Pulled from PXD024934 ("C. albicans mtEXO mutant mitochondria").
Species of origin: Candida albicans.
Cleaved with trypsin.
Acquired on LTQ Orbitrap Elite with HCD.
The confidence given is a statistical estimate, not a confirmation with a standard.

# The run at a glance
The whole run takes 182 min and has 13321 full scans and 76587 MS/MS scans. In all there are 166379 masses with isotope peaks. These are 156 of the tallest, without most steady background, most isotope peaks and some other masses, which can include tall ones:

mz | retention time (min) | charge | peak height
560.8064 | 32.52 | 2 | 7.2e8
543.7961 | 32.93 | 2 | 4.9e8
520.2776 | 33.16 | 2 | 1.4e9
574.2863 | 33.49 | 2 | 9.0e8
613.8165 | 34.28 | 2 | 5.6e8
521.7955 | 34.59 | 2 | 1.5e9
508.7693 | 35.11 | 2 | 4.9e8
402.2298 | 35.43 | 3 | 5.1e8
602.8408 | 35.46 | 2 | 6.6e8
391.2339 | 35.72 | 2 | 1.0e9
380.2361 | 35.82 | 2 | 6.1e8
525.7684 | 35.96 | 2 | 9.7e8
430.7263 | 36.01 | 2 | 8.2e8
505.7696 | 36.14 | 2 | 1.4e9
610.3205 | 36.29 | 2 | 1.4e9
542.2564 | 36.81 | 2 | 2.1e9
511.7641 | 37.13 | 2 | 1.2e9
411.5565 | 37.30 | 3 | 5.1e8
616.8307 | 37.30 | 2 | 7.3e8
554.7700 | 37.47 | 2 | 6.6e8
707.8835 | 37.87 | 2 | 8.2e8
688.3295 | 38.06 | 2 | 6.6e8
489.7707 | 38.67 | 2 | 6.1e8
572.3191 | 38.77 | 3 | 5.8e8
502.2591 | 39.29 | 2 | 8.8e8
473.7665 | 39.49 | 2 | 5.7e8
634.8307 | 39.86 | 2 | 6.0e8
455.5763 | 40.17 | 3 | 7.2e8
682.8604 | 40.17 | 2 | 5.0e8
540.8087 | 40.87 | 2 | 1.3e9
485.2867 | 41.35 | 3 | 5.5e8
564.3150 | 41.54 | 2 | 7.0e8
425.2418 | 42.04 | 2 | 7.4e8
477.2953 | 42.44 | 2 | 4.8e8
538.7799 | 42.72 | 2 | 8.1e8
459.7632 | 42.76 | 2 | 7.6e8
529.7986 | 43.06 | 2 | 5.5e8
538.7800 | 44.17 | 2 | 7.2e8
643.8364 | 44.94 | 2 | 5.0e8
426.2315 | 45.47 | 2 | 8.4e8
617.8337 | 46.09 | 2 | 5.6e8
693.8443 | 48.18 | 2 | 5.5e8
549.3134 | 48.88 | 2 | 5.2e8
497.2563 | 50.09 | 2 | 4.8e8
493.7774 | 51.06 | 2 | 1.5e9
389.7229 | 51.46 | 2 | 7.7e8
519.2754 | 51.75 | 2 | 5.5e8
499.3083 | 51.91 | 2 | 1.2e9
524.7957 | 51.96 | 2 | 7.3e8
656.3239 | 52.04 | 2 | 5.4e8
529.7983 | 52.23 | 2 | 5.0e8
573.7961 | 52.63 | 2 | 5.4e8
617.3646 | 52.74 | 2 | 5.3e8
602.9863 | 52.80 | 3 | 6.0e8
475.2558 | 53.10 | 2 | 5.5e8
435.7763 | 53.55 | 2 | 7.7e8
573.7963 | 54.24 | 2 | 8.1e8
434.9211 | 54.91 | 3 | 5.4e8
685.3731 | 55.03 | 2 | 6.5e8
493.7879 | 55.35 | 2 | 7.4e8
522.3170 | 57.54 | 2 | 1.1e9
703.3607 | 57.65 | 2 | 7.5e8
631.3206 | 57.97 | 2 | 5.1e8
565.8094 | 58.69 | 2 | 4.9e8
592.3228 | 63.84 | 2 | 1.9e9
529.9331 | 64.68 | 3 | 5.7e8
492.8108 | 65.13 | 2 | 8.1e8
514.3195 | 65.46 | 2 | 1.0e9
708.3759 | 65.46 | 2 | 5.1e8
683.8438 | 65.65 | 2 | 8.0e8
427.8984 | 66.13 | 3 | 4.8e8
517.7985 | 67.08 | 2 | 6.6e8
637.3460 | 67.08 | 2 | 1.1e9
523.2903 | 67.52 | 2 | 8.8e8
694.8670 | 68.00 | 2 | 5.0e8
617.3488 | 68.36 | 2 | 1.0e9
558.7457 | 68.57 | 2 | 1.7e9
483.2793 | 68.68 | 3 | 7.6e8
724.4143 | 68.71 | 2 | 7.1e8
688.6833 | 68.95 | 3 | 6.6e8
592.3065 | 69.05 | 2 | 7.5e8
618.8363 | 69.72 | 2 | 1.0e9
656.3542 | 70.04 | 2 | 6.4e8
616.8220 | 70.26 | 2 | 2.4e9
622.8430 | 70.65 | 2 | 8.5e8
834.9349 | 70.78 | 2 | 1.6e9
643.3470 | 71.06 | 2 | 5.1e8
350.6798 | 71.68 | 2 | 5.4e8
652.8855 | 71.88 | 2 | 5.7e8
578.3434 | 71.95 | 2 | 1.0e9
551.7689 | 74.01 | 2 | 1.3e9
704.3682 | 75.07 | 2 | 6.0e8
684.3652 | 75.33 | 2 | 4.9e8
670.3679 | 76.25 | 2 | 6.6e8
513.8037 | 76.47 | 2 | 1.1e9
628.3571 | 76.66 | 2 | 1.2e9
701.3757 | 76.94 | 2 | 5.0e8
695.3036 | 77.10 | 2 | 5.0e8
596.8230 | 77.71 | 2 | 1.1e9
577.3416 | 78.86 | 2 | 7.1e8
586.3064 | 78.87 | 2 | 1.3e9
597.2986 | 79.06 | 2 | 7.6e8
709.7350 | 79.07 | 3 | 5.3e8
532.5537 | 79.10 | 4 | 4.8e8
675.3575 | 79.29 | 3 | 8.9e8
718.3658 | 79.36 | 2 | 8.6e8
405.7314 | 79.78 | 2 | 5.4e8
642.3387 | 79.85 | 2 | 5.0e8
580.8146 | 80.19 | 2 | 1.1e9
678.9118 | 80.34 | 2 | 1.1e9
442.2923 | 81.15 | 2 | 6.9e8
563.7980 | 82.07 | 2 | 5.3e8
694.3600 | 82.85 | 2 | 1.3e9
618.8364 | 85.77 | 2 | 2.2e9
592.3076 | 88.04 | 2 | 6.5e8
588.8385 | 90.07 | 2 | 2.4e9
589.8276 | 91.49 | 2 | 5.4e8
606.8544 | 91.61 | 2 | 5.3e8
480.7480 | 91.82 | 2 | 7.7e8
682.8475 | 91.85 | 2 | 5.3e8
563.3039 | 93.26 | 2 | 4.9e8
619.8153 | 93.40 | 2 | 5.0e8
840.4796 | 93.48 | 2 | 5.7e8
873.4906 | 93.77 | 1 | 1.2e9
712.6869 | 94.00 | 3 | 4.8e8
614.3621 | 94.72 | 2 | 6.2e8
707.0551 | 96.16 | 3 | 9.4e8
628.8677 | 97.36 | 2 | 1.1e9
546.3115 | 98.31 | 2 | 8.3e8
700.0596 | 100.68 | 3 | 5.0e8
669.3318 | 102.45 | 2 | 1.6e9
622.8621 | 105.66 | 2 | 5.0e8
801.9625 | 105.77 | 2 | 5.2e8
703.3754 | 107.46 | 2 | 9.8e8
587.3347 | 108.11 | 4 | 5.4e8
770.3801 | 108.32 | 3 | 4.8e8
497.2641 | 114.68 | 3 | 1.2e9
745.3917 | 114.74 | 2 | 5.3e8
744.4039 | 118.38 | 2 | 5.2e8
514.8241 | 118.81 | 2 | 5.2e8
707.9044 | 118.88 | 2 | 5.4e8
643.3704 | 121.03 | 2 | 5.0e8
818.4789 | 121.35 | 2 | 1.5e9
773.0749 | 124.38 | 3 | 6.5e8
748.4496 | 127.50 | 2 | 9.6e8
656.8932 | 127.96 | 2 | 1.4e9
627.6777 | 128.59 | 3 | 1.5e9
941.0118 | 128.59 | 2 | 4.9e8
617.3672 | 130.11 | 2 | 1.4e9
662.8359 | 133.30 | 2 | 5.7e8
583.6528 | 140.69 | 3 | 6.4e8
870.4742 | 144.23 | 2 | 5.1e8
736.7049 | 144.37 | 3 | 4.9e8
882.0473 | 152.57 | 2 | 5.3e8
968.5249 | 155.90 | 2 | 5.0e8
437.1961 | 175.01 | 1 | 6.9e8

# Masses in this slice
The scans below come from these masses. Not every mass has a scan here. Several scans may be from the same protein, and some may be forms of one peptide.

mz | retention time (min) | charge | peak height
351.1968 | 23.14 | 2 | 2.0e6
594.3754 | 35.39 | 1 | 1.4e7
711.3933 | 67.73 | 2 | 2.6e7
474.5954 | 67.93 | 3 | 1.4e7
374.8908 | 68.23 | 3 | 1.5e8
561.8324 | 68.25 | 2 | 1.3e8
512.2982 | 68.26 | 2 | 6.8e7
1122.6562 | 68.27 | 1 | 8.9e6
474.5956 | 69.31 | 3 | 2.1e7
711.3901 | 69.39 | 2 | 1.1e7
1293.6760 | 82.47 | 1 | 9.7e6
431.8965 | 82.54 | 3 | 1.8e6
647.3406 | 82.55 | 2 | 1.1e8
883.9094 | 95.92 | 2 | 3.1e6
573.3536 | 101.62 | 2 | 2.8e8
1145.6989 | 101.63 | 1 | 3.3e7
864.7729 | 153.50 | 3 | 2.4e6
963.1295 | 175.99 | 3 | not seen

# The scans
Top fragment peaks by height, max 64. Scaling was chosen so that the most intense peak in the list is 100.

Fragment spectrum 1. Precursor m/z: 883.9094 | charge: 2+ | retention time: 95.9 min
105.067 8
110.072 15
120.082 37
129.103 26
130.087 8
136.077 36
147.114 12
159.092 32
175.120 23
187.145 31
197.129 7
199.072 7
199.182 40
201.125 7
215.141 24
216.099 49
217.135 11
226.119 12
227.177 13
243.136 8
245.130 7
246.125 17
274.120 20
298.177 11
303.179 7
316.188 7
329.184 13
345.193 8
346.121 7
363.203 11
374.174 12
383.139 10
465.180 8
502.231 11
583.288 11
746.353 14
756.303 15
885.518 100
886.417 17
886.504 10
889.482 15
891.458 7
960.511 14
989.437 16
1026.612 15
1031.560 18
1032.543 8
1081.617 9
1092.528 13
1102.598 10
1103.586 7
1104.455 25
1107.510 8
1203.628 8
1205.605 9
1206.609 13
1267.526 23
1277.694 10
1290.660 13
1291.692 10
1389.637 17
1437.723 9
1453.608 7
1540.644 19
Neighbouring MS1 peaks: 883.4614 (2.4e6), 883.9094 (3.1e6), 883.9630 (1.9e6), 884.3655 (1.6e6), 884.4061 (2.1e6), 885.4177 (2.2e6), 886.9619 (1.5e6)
Fragment annotation:
- 175.120: y1
- 363.203: y3
- 583.288: y5
- 746.353: y6
- 989.437: y8
- 1104.455: y9
- 1267.526: y10
- 1453.608: y11
- 1540.644: y12
- 227.177: b2
- 345.193: y3-H2O
- 199.182: a2
- 465.180: WYD internal
- 136.077: imm Y
- 159.092: imm W
Potential peptides:
1. LISWYDNEYGYSTR	99%
From: Glyceraldehyde-3-phosphate dehydrogenase (TDH3, Q5ADM7)

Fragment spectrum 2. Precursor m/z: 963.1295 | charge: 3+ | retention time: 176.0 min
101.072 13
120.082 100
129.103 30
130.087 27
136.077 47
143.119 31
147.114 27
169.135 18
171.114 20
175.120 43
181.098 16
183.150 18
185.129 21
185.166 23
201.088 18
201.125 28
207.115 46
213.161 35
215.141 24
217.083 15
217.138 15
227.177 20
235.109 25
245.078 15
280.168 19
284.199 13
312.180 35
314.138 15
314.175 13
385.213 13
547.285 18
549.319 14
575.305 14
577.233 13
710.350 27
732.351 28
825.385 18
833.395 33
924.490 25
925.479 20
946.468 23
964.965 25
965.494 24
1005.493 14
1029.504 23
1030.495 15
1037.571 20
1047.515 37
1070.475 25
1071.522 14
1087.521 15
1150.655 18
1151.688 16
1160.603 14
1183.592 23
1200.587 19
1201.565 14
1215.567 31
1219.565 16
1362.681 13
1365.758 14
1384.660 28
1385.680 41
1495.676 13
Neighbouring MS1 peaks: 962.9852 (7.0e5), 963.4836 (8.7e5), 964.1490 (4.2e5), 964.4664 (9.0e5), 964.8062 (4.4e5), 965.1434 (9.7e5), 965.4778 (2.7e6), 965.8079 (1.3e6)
Fragment annotation:
- 147.114: y1
- 825.385: y7
- 1219.565: y11
- 1005.493: b10
- 130.087: y1-NH3
- 129.103: a2
- 120.082: imm F
- 136.077: imm Y
Potential peptides:
1. GVLGYTEDAVVSTDFLGSSYSSIFDEK at M+1	35%
2. anything else	65%
From: Glyceraldehyde-3-phosphate dehydrogenase (TDH3, Q5ADM7), if the peptide is right

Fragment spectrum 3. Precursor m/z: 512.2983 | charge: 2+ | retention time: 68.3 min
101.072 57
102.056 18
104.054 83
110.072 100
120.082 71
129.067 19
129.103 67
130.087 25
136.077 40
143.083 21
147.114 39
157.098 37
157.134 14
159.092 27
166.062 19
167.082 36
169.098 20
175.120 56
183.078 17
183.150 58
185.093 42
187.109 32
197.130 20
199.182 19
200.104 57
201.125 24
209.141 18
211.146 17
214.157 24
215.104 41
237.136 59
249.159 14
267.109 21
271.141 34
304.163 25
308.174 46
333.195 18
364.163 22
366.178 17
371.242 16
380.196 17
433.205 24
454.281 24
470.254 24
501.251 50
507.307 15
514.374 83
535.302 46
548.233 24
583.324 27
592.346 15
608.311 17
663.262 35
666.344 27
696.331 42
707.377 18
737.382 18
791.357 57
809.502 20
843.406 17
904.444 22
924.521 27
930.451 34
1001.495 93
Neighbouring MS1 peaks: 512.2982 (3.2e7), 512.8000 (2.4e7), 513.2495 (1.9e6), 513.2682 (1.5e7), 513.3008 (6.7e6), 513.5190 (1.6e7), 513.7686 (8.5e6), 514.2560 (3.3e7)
Fragment annotation:
- 147.114: y1
- 454.281: y4
- 583.324: y5
- 924.521: y8
- 215.104: b2
- 707.377: b6
- 129.103: y1-H2O
- 130.087: y1-NH3
- 201.125: y2-NH3
- 187.109: a2
- 102.056: imm E
- 110.072: imm H
Potential peptides:
1. VDLLEHVAK	90%
From: Glyceraldehyde-3-phosphate dehydrogenase (TDH3, Q5ADM7)

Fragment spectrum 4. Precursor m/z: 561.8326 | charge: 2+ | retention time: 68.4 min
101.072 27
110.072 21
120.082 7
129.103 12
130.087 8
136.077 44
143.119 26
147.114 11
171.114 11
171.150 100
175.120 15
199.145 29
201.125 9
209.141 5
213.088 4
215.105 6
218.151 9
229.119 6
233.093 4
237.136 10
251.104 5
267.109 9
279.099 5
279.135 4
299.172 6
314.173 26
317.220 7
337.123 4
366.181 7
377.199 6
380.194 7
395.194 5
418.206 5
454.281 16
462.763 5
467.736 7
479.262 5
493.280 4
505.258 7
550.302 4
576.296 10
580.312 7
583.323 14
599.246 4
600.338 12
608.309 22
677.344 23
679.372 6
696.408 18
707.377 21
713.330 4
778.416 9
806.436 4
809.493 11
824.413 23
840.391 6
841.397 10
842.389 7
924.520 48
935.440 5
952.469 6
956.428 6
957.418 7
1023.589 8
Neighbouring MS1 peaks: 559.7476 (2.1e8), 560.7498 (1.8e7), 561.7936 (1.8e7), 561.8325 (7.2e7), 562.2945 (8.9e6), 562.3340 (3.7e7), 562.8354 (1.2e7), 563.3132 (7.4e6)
Relative to scan 3, the neutral mass is about 99.07 Da heavier. The two peak together, so the shorter may have broken off the longer in the ion source. Recurring here: scan 3's y1, y4, y5 and y8. Moved by the same mass: scan 3's b2 to 314.173 (b3 here).
Fragment annotation:
- 147.114: y1
- 218.151: y2
- 317.220: y3
- 454.281: y4
- 583.323: y5
- 696.408: y6
- 809.493: y7
- 924.520: y8
- 462.763: y8++
- 1023.589: y9
- 199.145: b2
- 314.173: b3
- 129.103: y1-H2O
- 130.087: y1-NH3
- 201.125: y2-NH3
- 171.150: a2
- 209.141: HV-CO internal
- 215.105: VD internal
- 229.119: DL internal
- 237.136: HV internal
- 267.109: EH internal
- 366.181: EHV internal
- 380.194: LEH internal
- 479.262: LEHV internal
- 493.280: LLEH internal
- 110.072: imm H
Potential peptides:
1. VVDLLEHVAK	99%
From: Glyceraldehyde-3-phosphate dehydrogenase (TDH3, Q5ADM7)
Probable co-eluting peptide: GLQFTAQAMR, charge 2, m/z 561.79; its peaks: b2 171.114, y1 175.120, b3 299.172, y3 377.199, y4 505.258, y5 576.296, y6 677.344, y7 824.413, y8 952.469

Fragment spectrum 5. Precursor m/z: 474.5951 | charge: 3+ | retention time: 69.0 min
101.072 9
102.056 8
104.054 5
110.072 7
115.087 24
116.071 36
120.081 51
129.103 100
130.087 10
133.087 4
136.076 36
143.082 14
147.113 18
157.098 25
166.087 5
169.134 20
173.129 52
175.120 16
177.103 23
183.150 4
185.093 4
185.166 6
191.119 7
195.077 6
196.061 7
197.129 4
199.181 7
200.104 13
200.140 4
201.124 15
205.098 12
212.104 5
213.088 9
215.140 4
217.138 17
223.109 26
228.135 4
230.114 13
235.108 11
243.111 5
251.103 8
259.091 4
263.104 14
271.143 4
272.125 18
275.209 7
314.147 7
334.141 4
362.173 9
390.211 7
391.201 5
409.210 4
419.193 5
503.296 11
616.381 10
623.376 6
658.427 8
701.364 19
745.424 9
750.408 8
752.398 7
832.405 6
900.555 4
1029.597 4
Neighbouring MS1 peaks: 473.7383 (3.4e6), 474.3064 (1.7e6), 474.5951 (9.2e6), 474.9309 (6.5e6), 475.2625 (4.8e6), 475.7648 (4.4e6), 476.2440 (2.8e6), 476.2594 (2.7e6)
Fragment annotation:
- 147.113: y1
- 275.209: y2
- 658.427: y6
- 900.555: y8
- 1029.597: y9
- 143.082: b2
- 230.114: b3
- 129.103: y1-H2O
- 130.087: y1-NH3
- 212.104: b3-H2O
- 115.087: a2
- 101.072: imm Q
- 102.056: imm E
- 136.076: imm Y
Potential peptides:
1. AASYEEIAQAIKK	99%
From: Glyceraldehyde-3-phosphate dehydrogenase (TDH3, Q5ADM7)

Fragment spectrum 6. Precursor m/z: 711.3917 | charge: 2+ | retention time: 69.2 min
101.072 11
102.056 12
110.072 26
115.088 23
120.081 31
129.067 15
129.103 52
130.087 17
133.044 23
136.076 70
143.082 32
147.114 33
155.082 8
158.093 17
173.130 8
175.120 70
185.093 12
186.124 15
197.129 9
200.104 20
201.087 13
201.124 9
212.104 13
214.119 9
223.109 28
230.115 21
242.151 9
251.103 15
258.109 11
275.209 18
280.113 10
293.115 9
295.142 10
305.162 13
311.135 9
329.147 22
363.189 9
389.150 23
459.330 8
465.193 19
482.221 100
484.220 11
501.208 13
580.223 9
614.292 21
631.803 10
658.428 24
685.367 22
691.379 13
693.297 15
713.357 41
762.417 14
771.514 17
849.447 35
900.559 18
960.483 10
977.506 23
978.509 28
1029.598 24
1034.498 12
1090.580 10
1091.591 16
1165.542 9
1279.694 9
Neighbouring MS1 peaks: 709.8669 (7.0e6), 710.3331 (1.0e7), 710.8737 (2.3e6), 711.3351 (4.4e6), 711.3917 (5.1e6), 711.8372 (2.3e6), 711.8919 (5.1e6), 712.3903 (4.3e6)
The same neutral mass as scan 5, in a different charge state and at about the same time. Shared peaks include scan 5's b2, b3, y1, y2, y6, y8 and y9.
Fragment annotation:
- 147.114: y1
- 275.209: y2
- 459.330: y4
- 658.428: y6
- 771.514: y7
- 900.559: y8
- 1029.598: y9
- 1279.694: y11
- 143.082: b2
- 230.115: b3
- 129.103: y1-H2O
- 130.087: y1-NH3
- 212.104: b3-H2O
- 115.088: a2
- 101.072: imm Q
- 102.056: imm E
- 136.076: imm Y
Potential peptides:
1. AASYEEIAQAIKK	99%
From: Glyceraldehyde-3-phosphate dehydrogenase (TDH3, Q5ADM7)

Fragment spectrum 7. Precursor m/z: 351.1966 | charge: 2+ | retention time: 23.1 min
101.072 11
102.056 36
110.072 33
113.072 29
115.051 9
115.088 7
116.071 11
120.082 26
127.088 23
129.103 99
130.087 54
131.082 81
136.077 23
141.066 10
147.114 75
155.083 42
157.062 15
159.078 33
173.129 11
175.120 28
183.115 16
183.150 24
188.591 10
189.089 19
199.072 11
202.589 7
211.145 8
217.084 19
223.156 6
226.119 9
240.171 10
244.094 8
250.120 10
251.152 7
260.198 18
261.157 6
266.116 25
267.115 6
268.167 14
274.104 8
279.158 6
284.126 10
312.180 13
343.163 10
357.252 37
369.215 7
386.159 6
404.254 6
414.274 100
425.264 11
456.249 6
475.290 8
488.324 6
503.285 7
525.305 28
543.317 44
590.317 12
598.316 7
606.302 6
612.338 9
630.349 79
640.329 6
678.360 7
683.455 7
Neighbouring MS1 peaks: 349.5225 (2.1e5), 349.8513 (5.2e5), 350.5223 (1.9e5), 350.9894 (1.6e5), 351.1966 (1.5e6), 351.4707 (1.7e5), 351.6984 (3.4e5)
Fragment annotation:
- 147.114: y1
- 260.198: y2
- 357.252: y3
- 414.274: y4
- 543.317: y5
- 630.349: y6
- 159.078: b2
- 129.103: y1-H2O
- 130.087: y1-NH3
- 525.305: y5-H2O
- 612.338: y6-H2O
- 141.066: b2-H2O
- 131.082: a2
- 127.088: GP-CO internal
- 155.083: GP internal
- 183.150: PL-CO internal
- 189.089: SE-CO internal
- 199.072: SE-H2O internal
- 211.145: PL internal
- 217.084: SE internal
- 266.116: EGP-H2O internal
- 268.167: GPL internal
- 274.104: SEG internal
- 284.126: EGP internal
- 102.056: imm E
Potential peptides:
1. ASEGPLK	99%
From: Glyceraldehyde-3-phosphate dehydrogenase (TDH3, Q5ADM7)

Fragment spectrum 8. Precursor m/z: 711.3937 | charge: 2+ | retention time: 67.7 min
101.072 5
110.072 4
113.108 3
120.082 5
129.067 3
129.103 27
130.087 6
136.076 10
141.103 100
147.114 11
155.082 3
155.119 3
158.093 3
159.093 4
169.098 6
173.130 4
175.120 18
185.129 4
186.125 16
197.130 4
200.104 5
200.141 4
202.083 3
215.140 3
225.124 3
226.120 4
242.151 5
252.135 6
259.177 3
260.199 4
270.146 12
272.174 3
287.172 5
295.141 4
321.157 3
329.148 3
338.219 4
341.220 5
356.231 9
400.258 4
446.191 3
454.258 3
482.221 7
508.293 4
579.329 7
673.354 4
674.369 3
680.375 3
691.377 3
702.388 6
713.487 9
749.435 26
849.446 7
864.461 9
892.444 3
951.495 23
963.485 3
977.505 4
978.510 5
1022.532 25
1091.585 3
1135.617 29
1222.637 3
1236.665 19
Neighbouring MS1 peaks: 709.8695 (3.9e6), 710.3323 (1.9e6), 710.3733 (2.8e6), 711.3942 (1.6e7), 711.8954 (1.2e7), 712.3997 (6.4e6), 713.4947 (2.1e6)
Fragment annotation:
- 147.114: y1
- 260.199: y2
- 1222.637: y11
- 200.141: b2
- 892.444: b8
- 963.485: b9
- 129.103: y1-H2O
- 130.087: y1-NH3
- 702.388: precursor-H2O++
- 101.072: imm Q
- 136.076: imm Y
Potential peptides:
1. KAASYEEIAQAIK	90%
From: Glyceraldehyde-3-phosphate dehydrogenase (TDH3, Q5ADM7)
Probable co-eluting peptide: AGAELQSATSAAVSR, charge 2, m/z 709.87; its peaks: b2 129.067, y1 175.120, b3 200.104, b4 329.148, y7 691.377, y9 849.446, y10 977.505

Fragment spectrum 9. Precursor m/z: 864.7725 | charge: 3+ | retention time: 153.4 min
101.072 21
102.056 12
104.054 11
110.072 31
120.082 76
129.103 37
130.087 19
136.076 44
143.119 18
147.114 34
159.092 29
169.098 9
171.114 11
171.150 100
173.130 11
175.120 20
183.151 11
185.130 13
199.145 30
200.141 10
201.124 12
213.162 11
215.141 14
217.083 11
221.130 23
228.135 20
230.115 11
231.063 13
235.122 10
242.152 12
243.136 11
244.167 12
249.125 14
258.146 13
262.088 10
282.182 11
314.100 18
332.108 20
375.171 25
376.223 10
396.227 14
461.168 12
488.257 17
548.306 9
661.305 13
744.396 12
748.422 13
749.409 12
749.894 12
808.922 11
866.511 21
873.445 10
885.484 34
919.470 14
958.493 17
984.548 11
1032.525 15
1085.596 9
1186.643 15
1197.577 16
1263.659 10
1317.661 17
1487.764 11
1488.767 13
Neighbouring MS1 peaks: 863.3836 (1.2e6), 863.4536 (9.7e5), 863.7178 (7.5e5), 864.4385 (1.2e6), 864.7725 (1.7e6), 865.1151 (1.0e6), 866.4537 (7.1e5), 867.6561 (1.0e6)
Fragment annotation:
- 147.114: y1
- 376.223: y3
- 548.306: y5
- 748.422: y7
- 885.484: y8
- 984.548: y9
- 1085.596: y10
- 1186.643: y11
- 1317.661: y12
- 744.396: y14++
- 808.922: y15++
- 873.445: y16++
- 958.493: y18++
- 1197.577: y22++
- 199.145: b2
- 129.103: y1-H2O
- 130.087: y1-NH3
- 258.146: y2-NH3
- 171.150: a2
- 143.119: GI-CO internal
- 171.114: GI internal
- 173.130: TV-CO internal
- 201.124: TV internal
- 215.141: IT internal
- 217.083: DT internal
- 221.130: TF-CO internal
- 230.115: TQ internal
- 231.063: N[Deamidated]D internal
- 243.136: IE internal
- 249.125: TF internal
- 314.100: N[Deamidated]DT-H2O internal
- 332.108: N[Deamidated]DT internal
- 101.072: imm Q
- 102.056: imm E
- 104.054: imm M
- 110.072: imm H
- 120.082: imm F
Potential peptides:
1. VVN[Deamidated]DTFGIEEGLMTTVHSITATQK	75%
2. anything else	25%
From: Glyceraldehyde-3-phosphate dehydrogenase (TDH3, Q5ADM7), if the peptide is right

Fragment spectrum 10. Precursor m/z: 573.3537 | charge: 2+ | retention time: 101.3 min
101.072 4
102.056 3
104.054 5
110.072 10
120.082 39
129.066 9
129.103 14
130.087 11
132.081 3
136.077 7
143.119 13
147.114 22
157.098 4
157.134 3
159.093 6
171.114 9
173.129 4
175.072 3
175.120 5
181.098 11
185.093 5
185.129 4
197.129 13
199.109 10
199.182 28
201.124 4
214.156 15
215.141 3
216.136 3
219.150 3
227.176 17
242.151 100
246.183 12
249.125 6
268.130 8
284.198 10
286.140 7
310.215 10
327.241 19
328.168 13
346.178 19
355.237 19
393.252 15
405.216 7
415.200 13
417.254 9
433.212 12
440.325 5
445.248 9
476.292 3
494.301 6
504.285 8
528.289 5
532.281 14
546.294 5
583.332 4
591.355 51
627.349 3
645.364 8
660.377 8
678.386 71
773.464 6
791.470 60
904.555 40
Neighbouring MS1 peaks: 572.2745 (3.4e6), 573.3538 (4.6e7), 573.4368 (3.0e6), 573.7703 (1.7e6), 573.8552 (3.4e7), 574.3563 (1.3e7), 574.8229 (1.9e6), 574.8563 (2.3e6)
Fragment annotation:
- 147.114: y1
- 246.183: y2
- 393.252: y3
- 494.301: y4
- 591.355: y5
- 678.386: y6
- 791.470: y7
- 904.555: y8
- 129.066: b2
- 242.151: b3
- 355.237: b4
- 129.103: y1-H2O
- 130.087: y1-NH3
- 476.292: y4-H2O
- 660.377: y6-H2O
- 773.464: y7-H2O
- 101.072: a2
- 214.156: a3
- 327.241: a4
- 143.119: GI-CO internal
- 157.098: SP-CO internal
- 171.114: GI internal
- 173.129: LS-CO internal
- 181.098: PT-H2O internal
- 185.093: SP internal
- 199.109: PT internal
- 199.182: IL-CO internal
- 201.124: LS internal
- 227.176: IL internal
- 249.125: TF internal
- 268.130: SPT-H2O internal
- 284.198: GIL internal
- 286.140: SPT internal
- 328.168: PTF-H2O internal
- 346.178: PTF internal
- 433.212: SPTF internal
- 445.248: PTFV internal
- 120.082: imm F
Potential peptides:
1. AGILLSPTFVK	99%
From: Glyceraldehyde-3-phosphate dehydrogenase (TDH3, Q5ADM7)

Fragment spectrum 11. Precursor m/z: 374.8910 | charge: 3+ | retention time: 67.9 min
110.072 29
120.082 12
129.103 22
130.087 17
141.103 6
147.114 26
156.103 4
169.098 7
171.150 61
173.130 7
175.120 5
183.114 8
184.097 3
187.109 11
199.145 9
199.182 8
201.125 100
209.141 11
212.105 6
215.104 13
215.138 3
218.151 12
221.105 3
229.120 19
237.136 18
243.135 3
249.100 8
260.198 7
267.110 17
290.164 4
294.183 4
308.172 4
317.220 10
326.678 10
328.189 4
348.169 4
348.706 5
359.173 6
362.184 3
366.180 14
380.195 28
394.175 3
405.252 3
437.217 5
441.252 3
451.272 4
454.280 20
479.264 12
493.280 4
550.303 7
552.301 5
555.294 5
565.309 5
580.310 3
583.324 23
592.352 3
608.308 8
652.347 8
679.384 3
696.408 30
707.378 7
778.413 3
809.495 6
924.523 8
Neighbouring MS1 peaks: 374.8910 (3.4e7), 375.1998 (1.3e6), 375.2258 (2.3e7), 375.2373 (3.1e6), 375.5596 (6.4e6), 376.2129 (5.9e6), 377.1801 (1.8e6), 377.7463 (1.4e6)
Same neutral mass as scan 4, at another charge and at about the same time. Shared peaks include that scan's y1, y2, y3, y4, y5, y6, y7 and y8.
Fragment annotation:
- 147.114: y1
- 218.151: y2
- 317.220: y3
- 454.280: y4
- 583.324: y5
- 696.408: y6
- 348.706: y6++
- 809.495: y7
- 405.252: y7++
- 924.523: y8
- 199.145: b2
- 129.103: y1-H2O
- 130.087: y1-NH3
- 201.125: y2-NH3
- 565.309: y5-H2O
- 679.384: y6-NH3
- 171.150: a2
- 187.109: VD-CO internal
- 209.141: HV-CO internal
- 215.104: VD internal
- 229.120: DL internal
- 237.136: HV internal
- 243.135: LE internal
- 249.100: EH-H2O internal
- 267.110: EH internal
- 308.172: HVA internal
- 328.189: VDL internal
- 348.169: EHV-H2O internal
- 362.184: LEH-H2O internal
- 366.180: EHV internal
- 380.195: LEH internal
- 437.217: EHVA internal
- 479.264: LEHV internal
- 493.280: LLEH internal
- 110.072: imm H
Potential peptides:
1. VVDLLEHVAK	99%
From: Glyceraldehyde-3-phosphate dehydrogenase (TDH3, Q5ADM7)

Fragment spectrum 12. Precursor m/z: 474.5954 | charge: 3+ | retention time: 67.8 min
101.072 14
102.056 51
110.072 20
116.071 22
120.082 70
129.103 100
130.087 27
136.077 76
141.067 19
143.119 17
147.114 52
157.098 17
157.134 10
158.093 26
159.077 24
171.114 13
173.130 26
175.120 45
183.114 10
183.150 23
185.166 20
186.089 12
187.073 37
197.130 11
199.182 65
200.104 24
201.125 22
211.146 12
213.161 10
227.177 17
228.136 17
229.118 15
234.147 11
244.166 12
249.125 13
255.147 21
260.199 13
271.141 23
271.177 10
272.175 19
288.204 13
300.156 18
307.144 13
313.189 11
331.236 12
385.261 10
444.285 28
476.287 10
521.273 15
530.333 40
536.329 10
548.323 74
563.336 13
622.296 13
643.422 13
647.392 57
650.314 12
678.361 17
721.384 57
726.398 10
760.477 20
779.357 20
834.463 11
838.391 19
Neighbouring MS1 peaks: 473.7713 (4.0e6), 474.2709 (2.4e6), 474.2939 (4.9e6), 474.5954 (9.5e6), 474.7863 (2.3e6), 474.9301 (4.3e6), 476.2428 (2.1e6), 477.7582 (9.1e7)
Fragment annotation:
- 147.114: y1
- 260.199: y2
- 331.236: y3
- 530.333: y5
- 643.422: y6
- 271.177: b3
- 521.273: b5
- 650.314: b6
- 779.357: b7
- 129.103: y1-H2O
- 130.087: y1-NH3
- 183.114: b2-NH3
- 101.072: imm Q
- 102.056: imm E
- 136.077: imm Y
Potential peptides:
1. KAASYEEIAQAIK	99%
From: Glyceraldehyde-3-phosphate dehydrogenase (TDH3, Q5ADM7)
Probable co-eluting peptide: GEIVYIPR, charge 2, m/z 473.77; its peaks: y1 175.120, b2 187.073, y2 272.175, b3 300.156, y3 385.261, y4 548.323, y5 647.392, y6 760.477

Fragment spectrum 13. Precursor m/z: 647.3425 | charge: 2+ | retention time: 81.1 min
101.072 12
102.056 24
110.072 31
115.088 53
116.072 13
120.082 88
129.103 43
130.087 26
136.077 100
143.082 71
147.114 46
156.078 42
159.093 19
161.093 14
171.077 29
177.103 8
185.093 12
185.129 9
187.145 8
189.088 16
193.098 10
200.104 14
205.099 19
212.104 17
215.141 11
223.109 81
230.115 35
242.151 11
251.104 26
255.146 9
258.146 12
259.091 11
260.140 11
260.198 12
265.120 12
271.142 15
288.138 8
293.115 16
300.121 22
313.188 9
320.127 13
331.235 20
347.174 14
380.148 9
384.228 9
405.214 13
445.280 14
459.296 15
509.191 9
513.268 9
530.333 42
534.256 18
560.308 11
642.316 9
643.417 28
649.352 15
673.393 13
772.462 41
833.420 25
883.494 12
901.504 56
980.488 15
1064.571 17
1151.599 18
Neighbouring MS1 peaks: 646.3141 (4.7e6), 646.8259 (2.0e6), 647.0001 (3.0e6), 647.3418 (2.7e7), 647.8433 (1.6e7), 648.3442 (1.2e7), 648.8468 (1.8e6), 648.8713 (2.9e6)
Compared with scan 5, the neutral mass is about 128.09 Da lighter. The peaks in common include scan 5's b2, b3 and y1. Shifted by that mass: scan 5's y6 to 530.333 (y5 here), y8 to 772.462 (y7 here), y9 to 901.504 (y8 here).
Fragment annotation:
- 147.114: y1
- 260.198: y2
- 331.235: y3
- 459.296: y4
- 530.333: y5
- 643.417: y6
- 772.462: y7
- 901.504: y8
- 1064.571: y9
- 1151.599: y10
- 143.082: b2
- 230.115: b3
- 129.103: y1-H2O
- 130.087: y1-NH3
- 883.494: y8-H2O
- 212.104: b3-H2O
- 115.088: a2
- 185.129: IA internal
- 200.104: AQ internal
- 223.109: SY-CO internal
- 251.104: SY internal
- 265.120: YE-CO internal
- 271.142: AQA internal
- 293.115: YE internal
- 313.188: IAQ internal
- 380.148: SYE internal
- 384.228: IAQA internal
- 509.191: SYEE internal
- 101.072: imm Q
- 102.056: imm E
- 136.077: imm Y
Potential peptides:
1. AASYEEIAQAIK	99%
From: Glyceraldehyde-3-phosphate dehydrogenase (TDH3, Q5ADM7)

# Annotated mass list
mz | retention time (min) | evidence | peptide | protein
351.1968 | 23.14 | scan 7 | ASEGPLK | TDH3
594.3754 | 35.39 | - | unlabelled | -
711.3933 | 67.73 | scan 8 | KAASYEEIAQAIK | TDH3
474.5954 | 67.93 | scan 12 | KAASYEEIAQAIK | TDH3
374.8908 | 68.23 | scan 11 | VVDLLEHVAK | TDH3
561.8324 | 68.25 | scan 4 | VVDLLEHVAK | TDH3
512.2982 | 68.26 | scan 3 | VDLLEHVAK | TDH3
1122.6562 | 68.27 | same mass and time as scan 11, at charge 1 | VVDLLEHVAK | TDH3
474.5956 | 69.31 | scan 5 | AASYEEIAQAIKK | TDH3
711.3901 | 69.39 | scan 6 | AASYEEIAQAIKK | TDH3
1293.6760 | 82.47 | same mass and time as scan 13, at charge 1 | AASYEEIAQAIK | TDH3
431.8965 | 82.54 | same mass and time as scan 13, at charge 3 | AASYEEIAQAIK | TDH3
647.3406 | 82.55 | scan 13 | AASYEEIAQAIK | TDH3
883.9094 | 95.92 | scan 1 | LISWYDNEYGYSTR | TDH3
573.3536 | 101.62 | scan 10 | AGILLSPTFVK | TDH3
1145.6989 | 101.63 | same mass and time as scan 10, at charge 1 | AGILLSPTFVK | TDH3
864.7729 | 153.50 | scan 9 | VVN[Deamidated]DTFGIEEGLMTTVHSITATQK (uncertain) | TDH3, if the peptide is right
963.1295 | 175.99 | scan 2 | GVLGYTEDAVVSTDFLGSSYSSIFDEK at M+1 (only a guess) | TDH3, if the peptide is right

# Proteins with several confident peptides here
- Scans 1, 3, 4, 5, 6, 7, 8, 10, 11, 12 and 13: 8 peptides of Glyceraldehyde-3-phosphate dehydrogenase (TDH3, Q5ADM7). These scans cover residues 250-270 and 298-332 of its 335 residues. Scans 2 and 9 may belong here too.